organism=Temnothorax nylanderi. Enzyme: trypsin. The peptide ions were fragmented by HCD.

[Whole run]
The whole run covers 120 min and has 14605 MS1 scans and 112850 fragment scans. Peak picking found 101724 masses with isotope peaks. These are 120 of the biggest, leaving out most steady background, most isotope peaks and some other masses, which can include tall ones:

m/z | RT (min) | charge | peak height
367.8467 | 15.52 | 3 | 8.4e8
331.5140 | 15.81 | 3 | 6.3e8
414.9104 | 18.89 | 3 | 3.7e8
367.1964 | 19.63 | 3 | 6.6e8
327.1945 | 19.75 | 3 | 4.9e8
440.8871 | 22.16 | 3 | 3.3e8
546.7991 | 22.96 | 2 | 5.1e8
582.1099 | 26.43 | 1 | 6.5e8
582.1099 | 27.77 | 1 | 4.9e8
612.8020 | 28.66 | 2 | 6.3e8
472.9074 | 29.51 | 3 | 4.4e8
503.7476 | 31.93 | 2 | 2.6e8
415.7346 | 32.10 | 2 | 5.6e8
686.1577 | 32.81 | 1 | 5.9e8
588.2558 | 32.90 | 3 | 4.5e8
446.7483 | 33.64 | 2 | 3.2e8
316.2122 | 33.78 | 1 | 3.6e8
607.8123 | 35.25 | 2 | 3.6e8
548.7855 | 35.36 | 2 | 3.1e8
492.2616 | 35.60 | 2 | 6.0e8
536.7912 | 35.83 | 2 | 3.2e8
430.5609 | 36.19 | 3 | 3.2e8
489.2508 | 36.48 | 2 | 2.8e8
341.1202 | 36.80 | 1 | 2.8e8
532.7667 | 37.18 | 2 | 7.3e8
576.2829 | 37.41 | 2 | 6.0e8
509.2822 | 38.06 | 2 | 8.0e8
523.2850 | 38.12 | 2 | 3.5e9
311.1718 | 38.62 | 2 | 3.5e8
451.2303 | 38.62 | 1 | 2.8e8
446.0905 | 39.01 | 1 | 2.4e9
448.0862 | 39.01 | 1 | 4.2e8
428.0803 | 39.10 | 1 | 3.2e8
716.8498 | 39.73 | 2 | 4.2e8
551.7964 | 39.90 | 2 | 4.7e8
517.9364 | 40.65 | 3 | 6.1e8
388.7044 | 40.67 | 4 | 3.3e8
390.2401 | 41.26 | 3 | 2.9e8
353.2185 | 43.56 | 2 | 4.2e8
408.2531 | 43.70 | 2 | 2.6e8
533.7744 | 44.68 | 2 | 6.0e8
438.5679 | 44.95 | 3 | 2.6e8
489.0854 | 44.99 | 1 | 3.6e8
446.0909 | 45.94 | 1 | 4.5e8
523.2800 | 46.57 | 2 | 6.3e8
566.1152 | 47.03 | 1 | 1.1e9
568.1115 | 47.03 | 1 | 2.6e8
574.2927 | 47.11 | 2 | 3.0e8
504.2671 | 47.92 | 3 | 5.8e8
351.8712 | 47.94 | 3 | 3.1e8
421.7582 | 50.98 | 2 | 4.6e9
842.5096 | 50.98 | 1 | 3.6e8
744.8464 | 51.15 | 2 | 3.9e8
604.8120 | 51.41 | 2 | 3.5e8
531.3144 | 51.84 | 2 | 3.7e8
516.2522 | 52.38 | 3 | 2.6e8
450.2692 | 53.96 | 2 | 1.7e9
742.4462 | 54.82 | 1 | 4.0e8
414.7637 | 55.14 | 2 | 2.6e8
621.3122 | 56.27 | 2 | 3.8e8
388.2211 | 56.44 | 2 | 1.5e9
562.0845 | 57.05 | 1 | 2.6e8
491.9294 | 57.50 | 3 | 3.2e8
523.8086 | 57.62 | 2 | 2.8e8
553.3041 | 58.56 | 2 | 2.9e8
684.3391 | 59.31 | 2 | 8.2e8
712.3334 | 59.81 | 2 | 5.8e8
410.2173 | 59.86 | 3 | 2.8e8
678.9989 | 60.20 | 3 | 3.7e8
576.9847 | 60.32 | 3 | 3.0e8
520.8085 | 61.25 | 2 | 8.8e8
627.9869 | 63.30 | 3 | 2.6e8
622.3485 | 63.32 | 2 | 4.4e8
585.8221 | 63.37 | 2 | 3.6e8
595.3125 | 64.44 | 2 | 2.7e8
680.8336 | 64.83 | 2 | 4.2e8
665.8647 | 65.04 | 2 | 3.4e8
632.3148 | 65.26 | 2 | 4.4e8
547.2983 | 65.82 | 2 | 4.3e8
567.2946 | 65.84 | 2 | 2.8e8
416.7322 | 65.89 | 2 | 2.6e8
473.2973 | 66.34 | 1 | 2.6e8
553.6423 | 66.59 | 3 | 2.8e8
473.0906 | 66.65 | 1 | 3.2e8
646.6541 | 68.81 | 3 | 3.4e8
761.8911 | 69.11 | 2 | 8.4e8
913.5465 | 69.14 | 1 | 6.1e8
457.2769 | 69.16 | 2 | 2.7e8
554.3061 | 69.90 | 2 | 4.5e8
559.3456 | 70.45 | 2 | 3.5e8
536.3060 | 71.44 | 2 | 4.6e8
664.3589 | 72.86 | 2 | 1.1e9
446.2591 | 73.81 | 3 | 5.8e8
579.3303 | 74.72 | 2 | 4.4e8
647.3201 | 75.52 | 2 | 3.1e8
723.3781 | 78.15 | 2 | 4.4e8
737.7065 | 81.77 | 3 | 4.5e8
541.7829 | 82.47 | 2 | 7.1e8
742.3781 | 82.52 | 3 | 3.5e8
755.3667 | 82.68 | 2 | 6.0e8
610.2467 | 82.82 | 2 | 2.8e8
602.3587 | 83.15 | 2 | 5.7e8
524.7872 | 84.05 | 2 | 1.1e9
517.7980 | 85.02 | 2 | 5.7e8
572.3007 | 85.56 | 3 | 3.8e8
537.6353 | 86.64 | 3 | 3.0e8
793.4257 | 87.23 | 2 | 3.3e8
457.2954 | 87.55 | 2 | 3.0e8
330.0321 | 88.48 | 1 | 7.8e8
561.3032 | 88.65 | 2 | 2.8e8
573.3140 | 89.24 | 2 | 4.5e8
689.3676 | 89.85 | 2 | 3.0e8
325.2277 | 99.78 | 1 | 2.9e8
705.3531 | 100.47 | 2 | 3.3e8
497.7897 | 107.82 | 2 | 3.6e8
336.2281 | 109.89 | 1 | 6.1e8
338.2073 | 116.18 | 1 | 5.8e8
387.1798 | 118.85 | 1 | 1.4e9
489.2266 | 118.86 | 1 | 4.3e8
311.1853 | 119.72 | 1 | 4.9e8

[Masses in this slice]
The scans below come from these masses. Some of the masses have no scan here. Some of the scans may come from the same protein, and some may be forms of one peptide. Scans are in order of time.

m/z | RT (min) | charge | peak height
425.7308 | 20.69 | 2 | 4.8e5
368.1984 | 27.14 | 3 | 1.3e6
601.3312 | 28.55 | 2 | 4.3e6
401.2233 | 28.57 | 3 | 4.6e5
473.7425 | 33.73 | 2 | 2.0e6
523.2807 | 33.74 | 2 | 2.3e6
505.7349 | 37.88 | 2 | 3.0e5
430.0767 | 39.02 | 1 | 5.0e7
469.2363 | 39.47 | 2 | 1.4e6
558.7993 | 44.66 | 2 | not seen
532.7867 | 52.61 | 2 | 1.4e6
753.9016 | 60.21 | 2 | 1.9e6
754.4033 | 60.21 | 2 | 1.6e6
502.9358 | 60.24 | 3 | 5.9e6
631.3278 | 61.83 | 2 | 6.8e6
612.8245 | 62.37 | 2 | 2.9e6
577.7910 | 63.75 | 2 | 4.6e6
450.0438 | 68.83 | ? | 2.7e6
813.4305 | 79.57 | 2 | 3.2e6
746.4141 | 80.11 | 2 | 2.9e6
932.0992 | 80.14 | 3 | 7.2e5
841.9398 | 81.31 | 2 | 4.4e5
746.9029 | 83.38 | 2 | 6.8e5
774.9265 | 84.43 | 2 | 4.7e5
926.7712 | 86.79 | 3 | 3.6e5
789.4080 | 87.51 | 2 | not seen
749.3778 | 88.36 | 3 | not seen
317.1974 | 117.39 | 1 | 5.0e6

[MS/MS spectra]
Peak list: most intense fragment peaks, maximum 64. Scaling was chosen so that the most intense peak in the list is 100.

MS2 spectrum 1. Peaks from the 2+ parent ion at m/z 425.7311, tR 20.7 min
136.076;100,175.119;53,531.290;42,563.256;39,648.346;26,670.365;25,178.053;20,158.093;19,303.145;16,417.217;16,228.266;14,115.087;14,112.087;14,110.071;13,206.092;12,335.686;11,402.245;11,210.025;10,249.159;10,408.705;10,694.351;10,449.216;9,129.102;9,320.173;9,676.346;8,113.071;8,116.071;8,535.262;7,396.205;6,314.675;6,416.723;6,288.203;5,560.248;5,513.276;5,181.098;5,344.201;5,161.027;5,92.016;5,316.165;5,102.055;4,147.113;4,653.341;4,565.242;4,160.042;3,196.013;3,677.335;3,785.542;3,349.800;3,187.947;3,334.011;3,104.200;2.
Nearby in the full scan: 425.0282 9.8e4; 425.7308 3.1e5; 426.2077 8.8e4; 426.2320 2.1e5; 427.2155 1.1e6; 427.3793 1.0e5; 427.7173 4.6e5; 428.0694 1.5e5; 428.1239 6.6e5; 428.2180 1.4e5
Labelled peaks:
102.055 → imm(E)
112.087 → imm(R-NH3)
136.076 → imm(Y)
158.093 → y1-NH3
175.119 → y1
288.203 → y2
303.145 → b2-NH3
320.173 → b2
335.686 → y6-NH3++
344.201 → y6++
402.245 → y4
416.723 → parent-H2O++
417.217 → parent-NH3++
449.216 → b3
513.276 → y5-H2O
531.290 → y5
535.262 → a5
563.256 → b5
648.346 → a6
670.365 → y6-NH3
676.346 → b6
Candidate: YREGGIR
Confidence: 95%

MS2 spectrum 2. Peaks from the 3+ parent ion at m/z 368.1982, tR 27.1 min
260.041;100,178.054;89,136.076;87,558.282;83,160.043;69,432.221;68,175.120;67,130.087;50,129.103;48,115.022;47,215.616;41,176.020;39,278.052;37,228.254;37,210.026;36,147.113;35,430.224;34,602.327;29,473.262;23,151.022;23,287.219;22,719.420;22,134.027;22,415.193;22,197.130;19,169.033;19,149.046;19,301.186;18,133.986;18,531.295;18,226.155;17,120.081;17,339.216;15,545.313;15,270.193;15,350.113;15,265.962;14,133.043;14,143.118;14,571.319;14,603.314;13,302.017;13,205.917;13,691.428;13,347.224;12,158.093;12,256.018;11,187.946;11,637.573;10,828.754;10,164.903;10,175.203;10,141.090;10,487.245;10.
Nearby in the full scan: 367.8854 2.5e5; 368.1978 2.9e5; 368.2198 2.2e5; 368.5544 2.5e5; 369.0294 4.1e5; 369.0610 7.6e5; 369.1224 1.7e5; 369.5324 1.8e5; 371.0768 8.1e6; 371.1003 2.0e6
Labelled peaks:
133.043 → imm(C(cam))
158.093 → y1-NH3
175.120 → y1
215.616 → b3++
270.193 → b2
415.193 → y3-NH3
430.224 → b3
432.221 → y3
558.282 → b5
602.327 → y5
Candidate: RLC[Carbamidomethyl]AGLQER
Confidence: 99%

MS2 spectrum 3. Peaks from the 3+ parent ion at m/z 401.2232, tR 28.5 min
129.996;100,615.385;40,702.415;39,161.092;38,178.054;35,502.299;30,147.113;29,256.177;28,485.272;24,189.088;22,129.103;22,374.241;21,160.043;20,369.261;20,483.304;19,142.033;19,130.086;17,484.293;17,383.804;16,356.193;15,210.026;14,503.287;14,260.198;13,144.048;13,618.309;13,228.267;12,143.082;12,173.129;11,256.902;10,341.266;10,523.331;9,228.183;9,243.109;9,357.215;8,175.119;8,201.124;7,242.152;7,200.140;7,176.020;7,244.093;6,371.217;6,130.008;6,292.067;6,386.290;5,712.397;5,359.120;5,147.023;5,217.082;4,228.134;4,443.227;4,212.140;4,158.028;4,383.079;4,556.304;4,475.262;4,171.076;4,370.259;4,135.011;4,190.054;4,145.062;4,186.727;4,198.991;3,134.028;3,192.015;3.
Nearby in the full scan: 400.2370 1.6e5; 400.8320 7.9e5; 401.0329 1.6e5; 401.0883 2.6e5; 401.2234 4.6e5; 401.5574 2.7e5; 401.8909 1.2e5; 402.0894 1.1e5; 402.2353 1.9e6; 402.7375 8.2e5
Labelled peaks:
129.103 → y1-H2O
130.086 → y1-NH3
147.113 → y1
228.183 → a2
256.177 → b2
260.198 → y2
341.266 → a3
357.215 → y3-NH3
359.120 → int(DEN)
369.261 → b3
374.241 → y3
483.304 → b4
485.272 → y4-H2O
503.287 → y4
618.309 → y5
Candidate: RVLNTDENIK
Confidence: 99%

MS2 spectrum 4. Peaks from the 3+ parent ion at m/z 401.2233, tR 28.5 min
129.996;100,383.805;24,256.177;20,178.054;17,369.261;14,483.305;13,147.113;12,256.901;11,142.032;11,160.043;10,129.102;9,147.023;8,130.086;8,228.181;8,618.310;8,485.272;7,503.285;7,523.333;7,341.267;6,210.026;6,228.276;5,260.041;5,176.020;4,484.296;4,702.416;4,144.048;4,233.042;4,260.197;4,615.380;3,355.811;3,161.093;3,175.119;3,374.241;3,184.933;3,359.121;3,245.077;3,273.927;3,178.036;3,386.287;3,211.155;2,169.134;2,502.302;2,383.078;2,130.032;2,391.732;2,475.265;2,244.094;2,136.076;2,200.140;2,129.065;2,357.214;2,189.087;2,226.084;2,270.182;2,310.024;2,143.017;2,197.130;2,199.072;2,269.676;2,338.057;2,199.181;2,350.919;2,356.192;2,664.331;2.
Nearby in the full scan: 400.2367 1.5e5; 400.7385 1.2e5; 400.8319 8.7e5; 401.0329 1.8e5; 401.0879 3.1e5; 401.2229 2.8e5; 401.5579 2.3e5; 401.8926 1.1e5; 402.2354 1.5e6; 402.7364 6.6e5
Same precursor as scan 3 and at about the same time. Recurring here: scan 3's b2, b3, b4, y1, y2, y3, y4 and y5.
Labelled peaks:
129.102 → y1-H2O
130.086 → y1-NH3
147.113 → y1
228.181 → a2
256.177 → b2
260.197 → y2
341.267 → a3
357.214 → y3-NH3
359.121 → int(DEN)
369.261 → b3
374.241 → y3
483.305 → b4
485.272 → y4-H2O
503.285 → y4
618.310 → y5
Candidate: RVLNTDENIK
Confidence: 99%

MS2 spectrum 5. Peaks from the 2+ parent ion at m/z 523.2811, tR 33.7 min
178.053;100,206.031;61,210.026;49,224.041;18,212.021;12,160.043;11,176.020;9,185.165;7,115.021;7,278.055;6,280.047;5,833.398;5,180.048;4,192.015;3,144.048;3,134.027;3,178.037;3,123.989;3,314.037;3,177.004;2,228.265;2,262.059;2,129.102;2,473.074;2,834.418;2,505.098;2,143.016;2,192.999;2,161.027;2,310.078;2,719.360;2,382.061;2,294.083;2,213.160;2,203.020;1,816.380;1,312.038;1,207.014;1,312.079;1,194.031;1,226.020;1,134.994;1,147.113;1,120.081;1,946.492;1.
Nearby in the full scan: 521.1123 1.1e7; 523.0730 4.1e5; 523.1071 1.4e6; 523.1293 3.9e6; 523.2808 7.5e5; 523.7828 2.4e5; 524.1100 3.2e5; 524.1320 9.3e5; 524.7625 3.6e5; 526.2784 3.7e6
Labelled peaks:
129.102 → y1-H2O
147.113 → y1
185.165 → a2
213.160 → b2
719.360 → y6
816.380 → y7-NH3
833.398 → y7
946.492 → y8
Candidate: VLNTDENIK
Confidence: 90%

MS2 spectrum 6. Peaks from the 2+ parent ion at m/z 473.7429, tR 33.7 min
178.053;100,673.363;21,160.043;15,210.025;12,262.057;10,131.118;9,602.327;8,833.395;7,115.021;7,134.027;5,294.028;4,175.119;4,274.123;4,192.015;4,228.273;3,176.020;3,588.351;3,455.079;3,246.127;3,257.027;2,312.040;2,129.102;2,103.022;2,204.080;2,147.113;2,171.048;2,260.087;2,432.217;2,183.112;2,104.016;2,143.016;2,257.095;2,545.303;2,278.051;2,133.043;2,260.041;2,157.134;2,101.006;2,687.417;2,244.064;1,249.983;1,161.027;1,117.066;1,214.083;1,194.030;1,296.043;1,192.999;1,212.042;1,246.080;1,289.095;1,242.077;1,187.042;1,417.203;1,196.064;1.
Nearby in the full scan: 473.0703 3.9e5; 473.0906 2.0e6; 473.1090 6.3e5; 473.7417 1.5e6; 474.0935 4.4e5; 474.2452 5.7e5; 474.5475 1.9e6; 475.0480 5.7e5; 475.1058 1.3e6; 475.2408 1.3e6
Compared with scan 2, the neutral mass is about 156.10 Da lighter. Recurring here: that scan's y1, y3 and y5. Shifted by that mass: that scan's b3 to 274.123 (b2 here).
Labelled peaks:
133.043 → imm(C(cam))
175.119 → y1
246.127 → a2
274.123 → b2
417.203 → y7++
432.217 → y3
545.303 → y4
602.327 → y5
673.363 → y6
833.395 → y7
Candidate: LC[Carbamidomethyl]AGLQER
Confidence: 99%

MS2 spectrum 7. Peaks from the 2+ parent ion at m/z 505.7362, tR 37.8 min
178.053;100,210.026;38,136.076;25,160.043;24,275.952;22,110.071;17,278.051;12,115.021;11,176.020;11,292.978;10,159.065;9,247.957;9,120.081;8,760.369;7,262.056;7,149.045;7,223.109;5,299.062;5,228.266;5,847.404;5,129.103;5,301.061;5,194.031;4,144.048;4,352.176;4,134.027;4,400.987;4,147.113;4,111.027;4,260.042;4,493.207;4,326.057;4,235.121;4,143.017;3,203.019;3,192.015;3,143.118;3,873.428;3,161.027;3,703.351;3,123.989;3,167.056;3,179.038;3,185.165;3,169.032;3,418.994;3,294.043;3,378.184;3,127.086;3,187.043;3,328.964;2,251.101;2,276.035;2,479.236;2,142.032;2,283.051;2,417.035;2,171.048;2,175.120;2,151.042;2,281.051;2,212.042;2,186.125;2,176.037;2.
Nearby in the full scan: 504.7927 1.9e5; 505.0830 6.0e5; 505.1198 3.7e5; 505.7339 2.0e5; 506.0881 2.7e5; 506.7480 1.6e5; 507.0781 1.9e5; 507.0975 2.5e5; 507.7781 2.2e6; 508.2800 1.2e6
Labelled peaks:
129.103 → y1-H2O
136.076 → imm(Y)
147.113 → y1
223.109 → a2
251.101 → b2
352.176 → y6++
378.184 → y3
493.207 → y4
703.351 → y6
760.369 → y7
847.404 → y8
Candidate: YSGPLDC[Carbamidomethyl]AK
Confidence: 90%

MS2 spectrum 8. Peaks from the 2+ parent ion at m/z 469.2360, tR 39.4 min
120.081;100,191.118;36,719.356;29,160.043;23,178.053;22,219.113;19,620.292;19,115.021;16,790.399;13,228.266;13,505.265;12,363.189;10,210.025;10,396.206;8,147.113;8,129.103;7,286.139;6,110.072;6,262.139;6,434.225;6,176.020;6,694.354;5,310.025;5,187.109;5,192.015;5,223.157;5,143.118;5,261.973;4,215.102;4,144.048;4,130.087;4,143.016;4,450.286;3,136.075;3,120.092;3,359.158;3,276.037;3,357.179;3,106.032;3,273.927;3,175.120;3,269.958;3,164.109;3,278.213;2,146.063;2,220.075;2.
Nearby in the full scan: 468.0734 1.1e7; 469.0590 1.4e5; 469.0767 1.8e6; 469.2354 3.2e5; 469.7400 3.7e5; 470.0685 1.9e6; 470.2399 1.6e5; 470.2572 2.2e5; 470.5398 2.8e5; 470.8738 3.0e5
Labelled peaks:
120.081 → imm(F)
129.103 → y1-H2O
130.087 → y1-NH3
147.113 → y1
187.109 → int(VD-CO)
191.118 → a2
215.102 → int(VD)
219.113 → b2
262.139 → y2
286.139 → int(AVD)
357.179 → int(AVDA)
359.158 → int(DAAT)
363.189 → y3
434.225 → y4
505.265 → y5
620.292 → y6
719.356 → y7
790.399 → y8
Candidate: FAVDAATDK
Confidence: 99%

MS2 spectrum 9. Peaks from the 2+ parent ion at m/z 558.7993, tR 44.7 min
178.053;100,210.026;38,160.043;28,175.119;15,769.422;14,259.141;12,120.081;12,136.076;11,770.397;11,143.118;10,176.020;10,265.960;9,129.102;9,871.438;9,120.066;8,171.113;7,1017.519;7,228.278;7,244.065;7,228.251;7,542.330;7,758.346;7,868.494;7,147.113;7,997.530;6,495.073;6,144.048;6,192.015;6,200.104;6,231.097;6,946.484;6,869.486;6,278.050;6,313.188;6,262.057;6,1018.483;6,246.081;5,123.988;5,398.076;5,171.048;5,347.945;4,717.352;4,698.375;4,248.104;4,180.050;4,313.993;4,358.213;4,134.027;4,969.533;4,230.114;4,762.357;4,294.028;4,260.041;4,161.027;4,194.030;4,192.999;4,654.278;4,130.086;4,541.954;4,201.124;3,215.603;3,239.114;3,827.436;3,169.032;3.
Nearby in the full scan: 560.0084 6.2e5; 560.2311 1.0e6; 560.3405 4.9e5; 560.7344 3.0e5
Labelled peaks:
120.066 → y1
143.118 → a2
171.113 → b2
231.097 → y2-H2O
762.357 → y6
769.422 → b7
868.494 → b8
946.484 → y8
969.533 → a9
997.530 → b9
1017.519 → y9
Candidate: VAALREEVET
Confidence: 85%

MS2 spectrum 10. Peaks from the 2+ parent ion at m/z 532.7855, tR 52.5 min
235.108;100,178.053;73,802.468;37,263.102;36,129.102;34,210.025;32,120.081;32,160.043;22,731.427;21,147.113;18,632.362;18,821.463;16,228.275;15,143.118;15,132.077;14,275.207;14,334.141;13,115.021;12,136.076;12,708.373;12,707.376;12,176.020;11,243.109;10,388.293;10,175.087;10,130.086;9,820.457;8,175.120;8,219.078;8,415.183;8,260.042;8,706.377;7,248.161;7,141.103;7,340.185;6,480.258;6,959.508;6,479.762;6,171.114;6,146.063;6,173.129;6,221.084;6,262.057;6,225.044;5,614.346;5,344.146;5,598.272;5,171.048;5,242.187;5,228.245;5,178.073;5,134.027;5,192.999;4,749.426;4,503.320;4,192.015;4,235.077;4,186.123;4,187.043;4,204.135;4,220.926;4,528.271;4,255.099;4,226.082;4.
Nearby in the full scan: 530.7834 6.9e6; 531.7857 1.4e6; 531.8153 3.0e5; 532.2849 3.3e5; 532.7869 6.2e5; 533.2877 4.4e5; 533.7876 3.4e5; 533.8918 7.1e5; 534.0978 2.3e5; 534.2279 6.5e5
Labelled peaks:
120.081 → imm(F)
129.102 → y1-H2O
130.086 → y1-NH3
147.113 → y1
235.108 → a2
263.102 → b2
275.207 → y2
334.141 → b3
344.146 → int(VED)
388.293 → y3
415.183 → int(AVED)
503.320 → y4
614.346 → y5-H2O
632.362 → y5
731.427 → y6
802.468 → y7
Candidate: DFAVEDLKK
Confidence: 99%

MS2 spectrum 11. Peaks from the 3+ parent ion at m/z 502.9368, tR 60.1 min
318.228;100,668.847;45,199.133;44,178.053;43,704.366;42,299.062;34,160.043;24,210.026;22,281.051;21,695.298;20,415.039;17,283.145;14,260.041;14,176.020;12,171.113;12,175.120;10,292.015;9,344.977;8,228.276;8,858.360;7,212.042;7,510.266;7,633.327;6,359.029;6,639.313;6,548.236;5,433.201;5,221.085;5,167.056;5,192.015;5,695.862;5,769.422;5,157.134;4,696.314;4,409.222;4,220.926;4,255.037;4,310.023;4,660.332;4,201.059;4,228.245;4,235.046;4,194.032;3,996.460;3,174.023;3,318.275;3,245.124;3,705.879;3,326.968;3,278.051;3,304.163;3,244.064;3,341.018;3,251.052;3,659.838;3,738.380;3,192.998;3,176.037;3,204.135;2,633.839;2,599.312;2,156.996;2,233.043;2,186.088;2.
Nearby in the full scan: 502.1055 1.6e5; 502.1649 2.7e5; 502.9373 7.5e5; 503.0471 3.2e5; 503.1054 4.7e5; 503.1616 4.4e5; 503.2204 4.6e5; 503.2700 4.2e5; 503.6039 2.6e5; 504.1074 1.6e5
Against scan 9, the neutral mass is about 390.20 Da heavier. Shared peaks include that scan's b2 and b7. Moved by the same mass: scan 9's y1 to 510.266 (y4 here).
Labelled peaks:
171.113 → b2
175.120 → y1
245.124 → y2-NH3
409.222 → y3
510.266 → y4
633.327 → y10++
639.313 → y5
659.838 → y11-H2O++
660.332 → y11-NH3++
668.847 → y11++
695.862 → y12-NH3++
704.366 → y12++
738.380 → y6
769.422 → b7
996.460 → y8
Candidate: VAALREEVETFSR
Confidence: 99%
Probably co-isolated: FYFDEER [z=2] - y2 304.163, y3 433.201, y4 548.236, y5 695.298, y6 858.360

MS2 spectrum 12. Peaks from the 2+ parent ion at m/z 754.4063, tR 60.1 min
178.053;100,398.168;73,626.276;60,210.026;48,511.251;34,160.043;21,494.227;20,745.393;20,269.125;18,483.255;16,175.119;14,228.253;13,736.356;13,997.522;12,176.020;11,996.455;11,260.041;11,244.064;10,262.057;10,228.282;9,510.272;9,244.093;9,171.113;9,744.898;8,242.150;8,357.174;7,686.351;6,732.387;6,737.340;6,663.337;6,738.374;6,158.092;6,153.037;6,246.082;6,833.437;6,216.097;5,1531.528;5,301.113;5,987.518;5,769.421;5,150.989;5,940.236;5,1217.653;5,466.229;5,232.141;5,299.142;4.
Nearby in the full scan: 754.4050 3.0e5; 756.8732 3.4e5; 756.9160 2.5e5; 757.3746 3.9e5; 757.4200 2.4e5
Labelled peaks:
158.092 → y1-NH3
171.113 → b2
175.119 → y1
242.150 → b3
510.272 → y4
738.374 → y6
744.898 → parent-H2O++
745.393 → parent-NH3++
769.421 → b7
996.455 → y8
997.522 → b9
Candidate: VAALREEVETFSR picked at isotope +1
Confidence: 75%

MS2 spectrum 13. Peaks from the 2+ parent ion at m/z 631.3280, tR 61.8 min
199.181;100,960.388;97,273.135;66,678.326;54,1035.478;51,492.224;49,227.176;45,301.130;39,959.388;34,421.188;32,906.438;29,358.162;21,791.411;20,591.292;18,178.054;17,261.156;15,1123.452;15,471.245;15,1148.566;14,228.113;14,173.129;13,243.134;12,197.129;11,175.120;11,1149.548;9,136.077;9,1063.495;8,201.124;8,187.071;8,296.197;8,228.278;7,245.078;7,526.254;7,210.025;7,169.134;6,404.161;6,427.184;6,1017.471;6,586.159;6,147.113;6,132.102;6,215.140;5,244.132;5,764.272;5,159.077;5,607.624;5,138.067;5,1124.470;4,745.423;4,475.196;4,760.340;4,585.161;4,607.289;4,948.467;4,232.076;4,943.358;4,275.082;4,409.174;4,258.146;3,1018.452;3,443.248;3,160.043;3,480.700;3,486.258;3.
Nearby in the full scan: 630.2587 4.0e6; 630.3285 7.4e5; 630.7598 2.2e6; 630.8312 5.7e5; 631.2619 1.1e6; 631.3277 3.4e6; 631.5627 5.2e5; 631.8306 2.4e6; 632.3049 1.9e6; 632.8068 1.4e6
Labelled peaks:
147.113 → y1
173.129 → int(IS-CO)
199.181 → a2
201.124 → int(IS)
215.140 → int(LE-CO)
227.176 → b2
232.076 → int(AC[Carbamidomethyl])
243.134 → int(LE)
244.132 → y2-NH3
245.078 → int(ED)
258.146 → int(SVA)
261.156 → y2
275.082 → int(C[Carbamidomethyl]N)
358.162 → int(LED)
404.161 → y3-NH3
421.188 → y3
443.248 → a4
471.245 → b4
475.196 → y4-NH3
492.224 → y4
591.292 → y5
678.326 → y6
791.411 → y7
906.438 → y8
1017.471 → y9-H2O
1018.452 → y9-NH3
1035.478 → y9
1148.566 → y10
Candidate: ILEDISVAC[Carbamidomethyl]NK
Confidence: 99%

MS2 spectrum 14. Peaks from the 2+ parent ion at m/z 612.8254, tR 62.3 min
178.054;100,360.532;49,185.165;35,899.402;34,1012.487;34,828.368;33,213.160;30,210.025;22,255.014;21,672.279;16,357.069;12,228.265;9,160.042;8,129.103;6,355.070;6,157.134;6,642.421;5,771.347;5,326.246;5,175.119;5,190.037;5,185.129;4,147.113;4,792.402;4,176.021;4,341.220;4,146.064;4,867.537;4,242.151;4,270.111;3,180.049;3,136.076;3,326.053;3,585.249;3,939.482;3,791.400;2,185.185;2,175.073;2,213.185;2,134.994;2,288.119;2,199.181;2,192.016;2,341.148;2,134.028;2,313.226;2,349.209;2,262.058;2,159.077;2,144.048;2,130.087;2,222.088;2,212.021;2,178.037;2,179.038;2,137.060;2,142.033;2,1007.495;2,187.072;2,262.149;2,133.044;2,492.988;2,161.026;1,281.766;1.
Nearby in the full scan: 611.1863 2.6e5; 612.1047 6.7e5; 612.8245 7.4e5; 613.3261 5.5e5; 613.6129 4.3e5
Labelled peaks:
133.044 → imm(C(cam))
136.076 → imm(Y)
175.119 → y1
185.165 → a2
213.160 → b2
242.151 → int(IAG)
262.149 → y2
326.246 → b3
341.220 → int(IAGV)
585.249 → y4
672.279 → y5
771.347 → y6
828.368 → y7
899.402 → y8
1012.487 → y9
Candidate: VIIAGVSC[Carbamidomethyl]YSR
Confidence: 99%

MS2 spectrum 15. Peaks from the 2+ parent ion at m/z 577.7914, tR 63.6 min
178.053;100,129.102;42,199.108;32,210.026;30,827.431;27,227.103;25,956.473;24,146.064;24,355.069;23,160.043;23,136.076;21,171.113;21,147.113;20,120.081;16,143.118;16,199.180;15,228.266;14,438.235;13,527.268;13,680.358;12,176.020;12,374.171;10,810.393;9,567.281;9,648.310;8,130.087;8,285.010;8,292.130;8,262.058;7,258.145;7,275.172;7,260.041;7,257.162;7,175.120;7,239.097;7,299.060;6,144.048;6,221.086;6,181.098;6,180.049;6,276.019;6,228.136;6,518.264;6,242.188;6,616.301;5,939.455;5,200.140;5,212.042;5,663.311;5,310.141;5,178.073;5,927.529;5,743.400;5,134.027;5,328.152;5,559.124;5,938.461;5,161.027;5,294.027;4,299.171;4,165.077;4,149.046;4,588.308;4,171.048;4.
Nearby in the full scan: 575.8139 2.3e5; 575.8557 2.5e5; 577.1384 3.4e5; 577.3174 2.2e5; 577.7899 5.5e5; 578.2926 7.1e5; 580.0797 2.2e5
Labelled peaks:
120.081 → imm(F)
129.102 → y1-H2O
130.087 → y1-NH3
136.076 → imm(Y)
147.113 → y1
171.113 → a2
181.098 → b2-H2O
199.108 → b2
257.162 → y2-H2O
258.145 → y2-NH3
275.172 → y2
310.141 → b3-H2O
328.152 → b3
374.171 → int(PEF)
438.235 → y3
518.264 → y8-H2O++
527.268 → y8++
567.281 → y4
588.308 → b5
616.301 → int(PEFLE)
680.358 → y5
827.431 → y6
938.461 → y7-H2O
939.455 → y7-NH3
956.473 → y7
Candidate: TPEFLEYQK
Confidence: 99%

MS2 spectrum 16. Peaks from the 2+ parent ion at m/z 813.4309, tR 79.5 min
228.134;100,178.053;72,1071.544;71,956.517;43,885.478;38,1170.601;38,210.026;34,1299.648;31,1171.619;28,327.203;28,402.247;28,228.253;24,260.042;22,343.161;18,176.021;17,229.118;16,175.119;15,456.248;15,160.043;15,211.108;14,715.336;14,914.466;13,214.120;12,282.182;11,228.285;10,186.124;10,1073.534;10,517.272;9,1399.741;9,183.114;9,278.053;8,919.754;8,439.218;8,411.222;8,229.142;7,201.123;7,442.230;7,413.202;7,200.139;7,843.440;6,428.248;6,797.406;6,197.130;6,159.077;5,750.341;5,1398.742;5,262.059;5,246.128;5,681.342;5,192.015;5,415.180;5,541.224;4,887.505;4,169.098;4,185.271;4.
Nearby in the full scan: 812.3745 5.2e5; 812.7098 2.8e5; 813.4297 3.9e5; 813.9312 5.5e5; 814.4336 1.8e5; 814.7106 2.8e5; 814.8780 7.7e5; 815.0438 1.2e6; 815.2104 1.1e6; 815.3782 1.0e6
Labelled peaks:
169.098 → int(AP)
175.119 → y1
183.114 → int(TV-H2O)
186.124 → int(NV-CO)
200.139 → a2
201.123 → int(TV)
211.108 → b2-NH3
214.120 → int(NV)
228.134 → b2
229.118 → int(VE)
327.203 → b3
343.161 → int(NVE)
402.247 → y3
413.202 → int(PTVD)
415.180 → int(EVDA)
428.248 → a4
439.218 → b4-NH3
442.230 → int(NVEV)
456.248 → b4
517.272 → y4
797.406 → y7-NH3
885.478 → y8
956.517 → y9
1071.544 → y10
1170.601 → y11
1299.648 → y12
1398.742 → y13
Candidate: LNVEVDAAPTVDLNR
Confidence: 99%

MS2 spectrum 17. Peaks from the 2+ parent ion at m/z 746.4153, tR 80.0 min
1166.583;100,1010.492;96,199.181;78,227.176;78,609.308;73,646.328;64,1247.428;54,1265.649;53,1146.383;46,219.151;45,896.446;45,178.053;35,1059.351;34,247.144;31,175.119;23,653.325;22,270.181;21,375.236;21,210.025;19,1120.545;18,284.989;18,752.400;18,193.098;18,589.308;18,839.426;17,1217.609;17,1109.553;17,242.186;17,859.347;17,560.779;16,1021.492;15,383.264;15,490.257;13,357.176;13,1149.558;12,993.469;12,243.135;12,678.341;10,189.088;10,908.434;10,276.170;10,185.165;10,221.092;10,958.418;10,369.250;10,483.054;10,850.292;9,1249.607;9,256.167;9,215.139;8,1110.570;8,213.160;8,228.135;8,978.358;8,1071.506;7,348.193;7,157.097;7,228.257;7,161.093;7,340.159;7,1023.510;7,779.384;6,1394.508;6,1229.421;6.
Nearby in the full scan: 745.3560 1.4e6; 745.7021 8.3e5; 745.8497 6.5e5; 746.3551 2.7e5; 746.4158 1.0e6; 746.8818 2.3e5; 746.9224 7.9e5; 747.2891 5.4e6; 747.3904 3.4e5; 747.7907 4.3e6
Labelled peaks:
157.097 → int(VG)
175.119 → y1
185.165 → int(LV-CO)
199.181 → a2
213.160 → int(LV)
227.176 → b2
256.167 → int(VGV)
270.181 → int(LVG)
276.170 → y2
369.250 → int(LVGV)
375.236 → y3
383.264 → b4
653.325 → y5
752.400 → y6
839.426 → y7
896.446 → y8
993.469 → y9-NH3
1010.492 → y9
1109.553 → y10
1149.558 → y11-NH3
1166.583 → y11
1265.649 → y12
Candidate: ILVGVNGSVYDVTR
Confidence: 99%

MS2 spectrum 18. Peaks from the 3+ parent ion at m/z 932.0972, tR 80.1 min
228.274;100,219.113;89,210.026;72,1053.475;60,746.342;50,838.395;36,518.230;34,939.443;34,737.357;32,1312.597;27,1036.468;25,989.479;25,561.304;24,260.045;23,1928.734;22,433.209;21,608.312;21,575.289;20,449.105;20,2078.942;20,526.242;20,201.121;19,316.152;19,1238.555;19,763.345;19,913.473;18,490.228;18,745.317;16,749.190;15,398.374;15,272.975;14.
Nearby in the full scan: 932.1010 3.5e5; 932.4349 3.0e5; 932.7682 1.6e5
Labelled peaks:
219.113 → b2
316.152 → int(DLS)
433.209 → b4
575.289 → b6
608.312 → y5
737.357 → y6
838.395 → y7
939.443 → y8
1036.468 → y9-NH3
1053.475 → y9
1238.555 → y22++
Candidate: FAVDAATDKYDDLSDLNTTEM[Oxidation]NSIK picked at isotope +1
Confidence: 90%

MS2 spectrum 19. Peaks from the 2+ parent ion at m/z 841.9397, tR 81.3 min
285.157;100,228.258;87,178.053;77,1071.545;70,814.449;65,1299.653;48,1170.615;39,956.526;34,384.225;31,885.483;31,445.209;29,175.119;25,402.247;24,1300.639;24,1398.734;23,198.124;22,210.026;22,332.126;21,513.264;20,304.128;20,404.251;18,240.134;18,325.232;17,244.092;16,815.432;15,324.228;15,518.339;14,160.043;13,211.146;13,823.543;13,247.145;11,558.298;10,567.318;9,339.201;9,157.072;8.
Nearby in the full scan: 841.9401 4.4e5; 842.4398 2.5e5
Against scan 16, the neutral mass is about 57.02 Da heavier. Shared peaks include scan 16's y1, y3, y8, y9, y10, y11, y12 and y13. Moved by the same mass: that scan's b2 to 285.157, b3 to 384.225, b4 to 513.264.
Labelled peaks:
175.119 → y1
240.134 → int(AAP)
285.157 → b2
384.225 → b3
402.247 → y3
513.264 → b4
814.449 → y7
885.483 → y8
956.526 → y9
1071.545 → y10
1170.615 → y11
1299.653 → y12
1398.734 → y13
Candidate: [Carbamidomethyl]-LNVEVDAAPTVDLNR
Confidence: 65%

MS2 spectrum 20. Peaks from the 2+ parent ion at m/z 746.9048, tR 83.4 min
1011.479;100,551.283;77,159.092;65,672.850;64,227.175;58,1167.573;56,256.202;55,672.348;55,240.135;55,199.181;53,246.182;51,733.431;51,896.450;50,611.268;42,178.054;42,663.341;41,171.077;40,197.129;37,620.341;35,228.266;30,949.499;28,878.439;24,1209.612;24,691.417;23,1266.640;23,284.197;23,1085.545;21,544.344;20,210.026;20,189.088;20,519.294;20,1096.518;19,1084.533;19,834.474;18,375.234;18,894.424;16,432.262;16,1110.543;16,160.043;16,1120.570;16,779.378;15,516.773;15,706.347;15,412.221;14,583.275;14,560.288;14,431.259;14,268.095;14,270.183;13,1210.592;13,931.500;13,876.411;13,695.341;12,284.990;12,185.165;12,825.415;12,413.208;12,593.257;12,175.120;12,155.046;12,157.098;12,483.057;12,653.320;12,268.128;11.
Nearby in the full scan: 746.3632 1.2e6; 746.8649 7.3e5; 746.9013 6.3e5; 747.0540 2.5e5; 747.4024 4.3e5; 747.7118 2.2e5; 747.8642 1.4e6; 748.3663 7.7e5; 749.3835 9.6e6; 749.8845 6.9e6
Compared with scan 17, the neutral mass is about 0.98 Da heavier. Shared peaks include scan 17's b2, y1, y3, y5 and y8. Shifted by that mass: that scan's y9 to 1011.479, y10 to 1110.543, y11 to 1167.573, y12 to 1266.640.
Labelled peaks:
175.120 → y1
199.181 → a2
227.175 → b2
270.183 → int(LVG)
375.234 → y3
653.320 → y5
878.439 → y8-H2O
896.450 → y8
1011.479 → y9
1110.543 → y10
1167.573 → y11
1266.640 → y12
Candidate: ILVGVN[Deamidated]GSVYDVTR
Confidence: 99%

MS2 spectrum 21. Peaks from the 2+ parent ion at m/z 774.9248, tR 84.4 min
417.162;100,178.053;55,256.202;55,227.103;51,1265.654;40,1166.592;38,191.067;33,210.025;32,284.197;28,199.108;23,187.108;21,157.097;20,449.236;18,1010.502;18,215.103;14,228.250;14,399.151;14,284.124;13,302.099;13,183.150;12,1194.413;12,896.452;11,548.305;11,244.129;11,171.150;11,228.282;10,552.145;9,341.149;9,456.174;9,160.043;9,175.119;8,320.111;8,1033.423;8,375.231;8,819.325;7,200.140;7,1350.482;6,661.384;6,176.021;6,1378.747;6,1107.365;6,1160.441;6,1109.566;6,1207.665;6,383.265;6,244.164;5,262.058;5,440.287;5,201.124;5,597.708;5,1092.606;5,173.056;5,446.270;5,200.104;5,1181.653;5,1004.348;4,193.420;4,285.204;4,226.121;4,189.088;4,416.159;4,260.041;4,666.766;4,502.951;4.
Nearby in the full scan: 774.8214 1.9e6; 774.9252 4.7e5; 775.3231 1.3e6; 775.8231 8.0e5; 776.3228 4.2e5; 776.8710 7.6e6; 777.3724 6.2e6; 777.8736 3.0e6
Relative to scan 17, the neutral mass is about 57.02 Da heavier. Recurring here: that scan's y1, y3, y8, y9, y10, y11 and y12. Shifted by that mass: that scan's b2 to 284.197, b4 to 440.287.
Labelled peaks:
175.119 → y1
226.121 → int(GSV-H2O)
244.129 → int(GSV)
256.202 → a2
284.197 → b2
375.231 → y3
383.265 → b3
440.287 → b4
896.452 → y8
1010.502 → y9
1109.566 → y10
1166.592 → y11
1265.654 → y12
1378.747 → y13
Candidate: [Carbamidomethyl]-ILVGVNGSVYDVTR
Confidence: 80%

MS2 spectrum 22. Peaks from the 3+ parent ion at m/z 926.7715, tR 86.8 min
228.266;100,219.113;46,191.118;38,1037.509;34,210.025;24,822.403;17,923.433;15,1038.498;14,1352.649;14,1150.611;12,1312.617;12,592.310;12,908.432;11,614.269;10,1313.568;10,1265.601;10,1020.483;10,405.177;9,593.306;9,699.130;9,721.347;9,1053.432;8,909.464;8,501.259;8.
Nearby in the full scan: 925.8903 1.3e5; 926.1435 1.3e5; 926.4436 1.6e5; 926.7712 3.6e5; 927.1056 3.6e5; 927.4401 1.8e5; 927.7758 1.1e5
Labelled peaks:
191.118 → a2
219.113 → b2
592.310 → y5
721.347 → y6
822.403 → y7
923.433 → y8
1020.483 → y9-NH3
1037.509 → y9
1265.601 → y11
1352.649 → y12
Candidate: FAVDAATDKYDDLSDLNTTEMNSIK picked at isotope +1
Confidence: 90%

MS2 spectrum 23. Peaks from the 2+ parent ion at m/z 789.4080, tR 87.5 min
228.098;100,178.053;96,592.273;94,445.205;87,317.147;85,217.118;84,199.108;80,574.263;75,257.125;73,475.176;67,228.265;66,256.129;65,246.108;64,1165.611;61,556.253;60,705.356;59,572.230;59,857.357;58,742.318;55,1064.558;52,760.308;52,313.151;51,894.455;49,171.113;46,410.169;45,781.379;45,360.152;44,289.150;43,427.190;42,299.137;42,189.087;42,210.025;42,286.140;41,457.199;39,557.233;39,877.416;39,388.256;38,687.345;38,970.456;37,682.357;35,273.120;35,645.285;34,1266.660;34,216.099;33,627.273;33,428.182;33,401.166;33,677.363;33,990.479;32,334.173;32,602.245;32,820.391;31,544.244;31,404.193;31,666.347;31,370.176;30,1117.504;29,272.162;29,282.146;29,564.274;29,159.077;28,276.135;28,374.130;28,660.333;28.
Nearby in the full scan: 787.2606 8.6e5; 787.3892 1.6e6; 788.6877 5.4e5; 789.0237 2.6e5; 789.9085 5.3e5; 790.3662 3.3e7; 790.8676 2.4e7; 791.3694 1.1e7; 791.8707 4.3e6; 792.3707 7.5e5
Labelled peaks:
388.256 → y4
666.347 → y6
682.357 → y13++
781.379 → y7
894.455 → y8
1064.558 → y10
1165.611 → y11
1266.660 → y12
Candidate: VDPTTGLIDYDGLAK
Confidence: 90%

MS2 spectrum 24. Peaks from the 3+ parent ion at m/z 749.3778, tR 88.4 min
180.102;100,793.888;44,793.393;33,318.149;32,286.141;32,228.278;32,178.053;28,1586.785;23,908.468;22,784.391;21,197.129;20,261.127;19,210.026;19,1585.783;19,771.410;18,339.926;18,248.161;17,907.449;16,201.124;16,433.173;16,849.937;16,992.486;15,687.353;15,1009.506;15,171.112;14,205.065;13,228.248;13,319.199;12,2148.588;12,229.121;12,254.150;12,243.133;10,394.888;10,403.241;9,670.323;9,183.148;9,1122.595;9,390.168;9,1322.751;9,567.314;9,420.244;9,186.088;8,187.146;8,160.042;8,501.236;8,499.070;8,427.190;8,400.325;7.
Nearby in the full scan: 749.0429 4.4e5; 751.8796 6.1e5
Labelled peaks:
197.129 → b2-CH4SO
248.161 → y2
254.150 → b3-CH4SO
261.127 → b2
286.141 → int(GLD)
318.149 → b3
319.199 → y3
420.244 → y4
433.173 → int(M[Oxidation]GLD)
567.314 → y5
687.353 → y13++
771.410 → y7
784.391 → y15-H2O++
793.393 → y15++
793.888 → y15++ M+1
849.937 → y16++
907.449 → y17++
908.468 → y8
1009.506 → y9
1122.595 → y10
1585.783 → y15
1586.785 → y15 M+1
Candidate: IM[Oxidation]GLDLPDGGHLTHGFFTATK picked at isotope +2
Confidence: 99%

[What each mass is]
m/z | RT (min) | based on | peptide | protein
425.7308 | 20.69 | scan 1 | YREGGIR | Mitochondrial carnitine/acylcarnitine carrier protein (A0A6J1Q3V5)
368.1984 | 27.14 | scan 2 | RLC[Carbamidomethyl]AGLQER | Serine hydroxymethyltransferase (A0A6J1R4I7)
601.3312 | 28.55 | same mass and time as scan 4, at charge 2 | RVLNTDENIK | Serine hydroxymethyltransferase (A0A6J1R4I7)
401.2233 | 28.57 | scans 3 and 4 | RVLNTDENIK | Serine hydroxymethyltransferase (A0A6J1R4I7)
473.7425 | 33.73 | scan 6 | LC[Carbamidomethyl]AGLQER | Serine hydroxymethyltransferase (A0A6J1R4I7)
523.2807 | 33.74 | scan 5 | VLNTDENIK | Serine hydroxymethyltransferase (A0A6J1R4I7)
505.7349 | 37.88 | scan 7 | YSGPLDC[Carbamidomethyl]AK | Mitochondrial carnitine/acylcarnitine carrier protein (A0A6J1Q3V5)
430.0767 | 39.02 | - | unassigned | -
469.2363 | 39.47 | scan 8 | FAVDAATDK | Membrane-associated progesterone receptor component 1-like (A0A6J1R3K1)
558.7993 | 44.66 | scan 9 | VAALREEVET | Serine hydroxymethyltransferase (A0A6J1R4I7)
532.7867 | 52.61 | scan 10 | DFAVEDLKK | Membrane-associated progesterone receptor component 1-like (A0A6J1R3K1)
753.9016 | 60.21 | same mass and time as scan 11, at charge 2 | VAALREEVETFSR | Serine hydroxymethyltransferase (A0A6J1R4I7)
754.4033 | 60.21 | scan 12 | VAALREEVETFSR picked at isotope +1 (uncertain) | Serine hydroxymethyltransferase (A0A6J1R4I7), if the peptide is right
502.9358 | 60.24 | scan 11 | VAALREEVETFSR | Serine hydroxymethyltransferase (A0A6J1R4I7)
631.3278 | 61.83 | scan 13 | ILEDISVAC[Carbamidomethyl]NK | Serine hydroxymethyltransferase (A0A6J1R4I7)
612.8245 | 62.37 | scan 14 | VIIAGVSC[Carbamidomethyl]YSR | Serine hydroxymethyltransferase (A0A6J1R4I7)
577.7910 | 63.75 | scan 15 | TPEFLEYQK | Serine hydroxymethyltransferase (A0A6J1R4I7)
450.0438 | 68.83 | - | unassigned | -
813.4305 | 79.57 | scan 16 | LNVEVDAAPTVDLNR | -
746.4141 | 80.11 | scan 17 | ILVGVNGSVYDVTR | Membrane-associated progesterone receptor component 1-like (A0A6J1R3K1)
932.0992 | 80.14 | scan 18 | FAVDAATDKYDDLSDLNTTEM[Oxidation]NSIK picked at isotope +1 | Membrane-associated progesterone receptor component 1-like (A0A6J1R3K1)
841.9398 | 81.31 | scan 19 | [Carbamidomethyl]-LNVEVDAAPTVDLNR (uncertain) | -
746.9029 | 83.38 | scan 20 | ILVGVN[Deamidated]GSVYDVTR | Membrane-associated progesterone receptor component 1-like (A0A6J1R3K1)
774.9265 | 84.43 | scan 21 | [Carbamidomethyl]-ILVGVNGSVYDVTR (uncertain) | Membrane-associated progesterone receptor component 1-like (A0A6J1R3K1), if the peptide is right
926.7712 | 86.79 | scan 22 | FAVDAATDKYDDLSDLNTTEMNSIK picked at isotope +1 | Membrane-associated progesterone receptor component 1-like (A0A6J1R3K1)
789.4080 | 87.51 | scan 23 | VDPTTGLIDYDGLAK | Serine hydroxymethyltransferase (A0A6J1R4I7)
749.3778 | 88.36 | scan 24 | IM[Oxidation]GLDLPDGGHLTHGFFTATK picked at isotope +2 | Serine hydroxymethyltransferase (A0A6J1R4I7)
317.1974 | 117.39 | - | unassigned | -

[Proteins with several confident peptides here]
- Scans 1 and 7: 2 peptides of Mitochondrial carnitine/acylcarnitine carrier protein (LOC112457477, A0A6J1Q3V5, Temnothorax curvispinosus). These scans cover residues 146-154 and 157-163 of its 295 residues.
- Scans 2, 3, 4, 5, 6, 9, 11, 13, 14, 15, 23 and 24: 11 peptides of Serine hydroxymethyltransferase (LOC112465947, A0A6J1R4I7, Temnothorax curvispinosus). These scans cover residues 433-453, 469-483, 492-502, 615-623, 631-639, 670-680, 742-751 and 754-766 of its 776 residues. Scan 12 may belong here too.
- Scans 8, 10, 17, 18, 20 and 22: 4 peptides of Membrane-associated progesterone receptor component 1-like (LOC112466010, A0A6J1R3K1, Temnothorax curvispinosus). These scans cover residues 77-85, 95-108 and 134-158 of its 220 residues. Scan 21 may belong here too.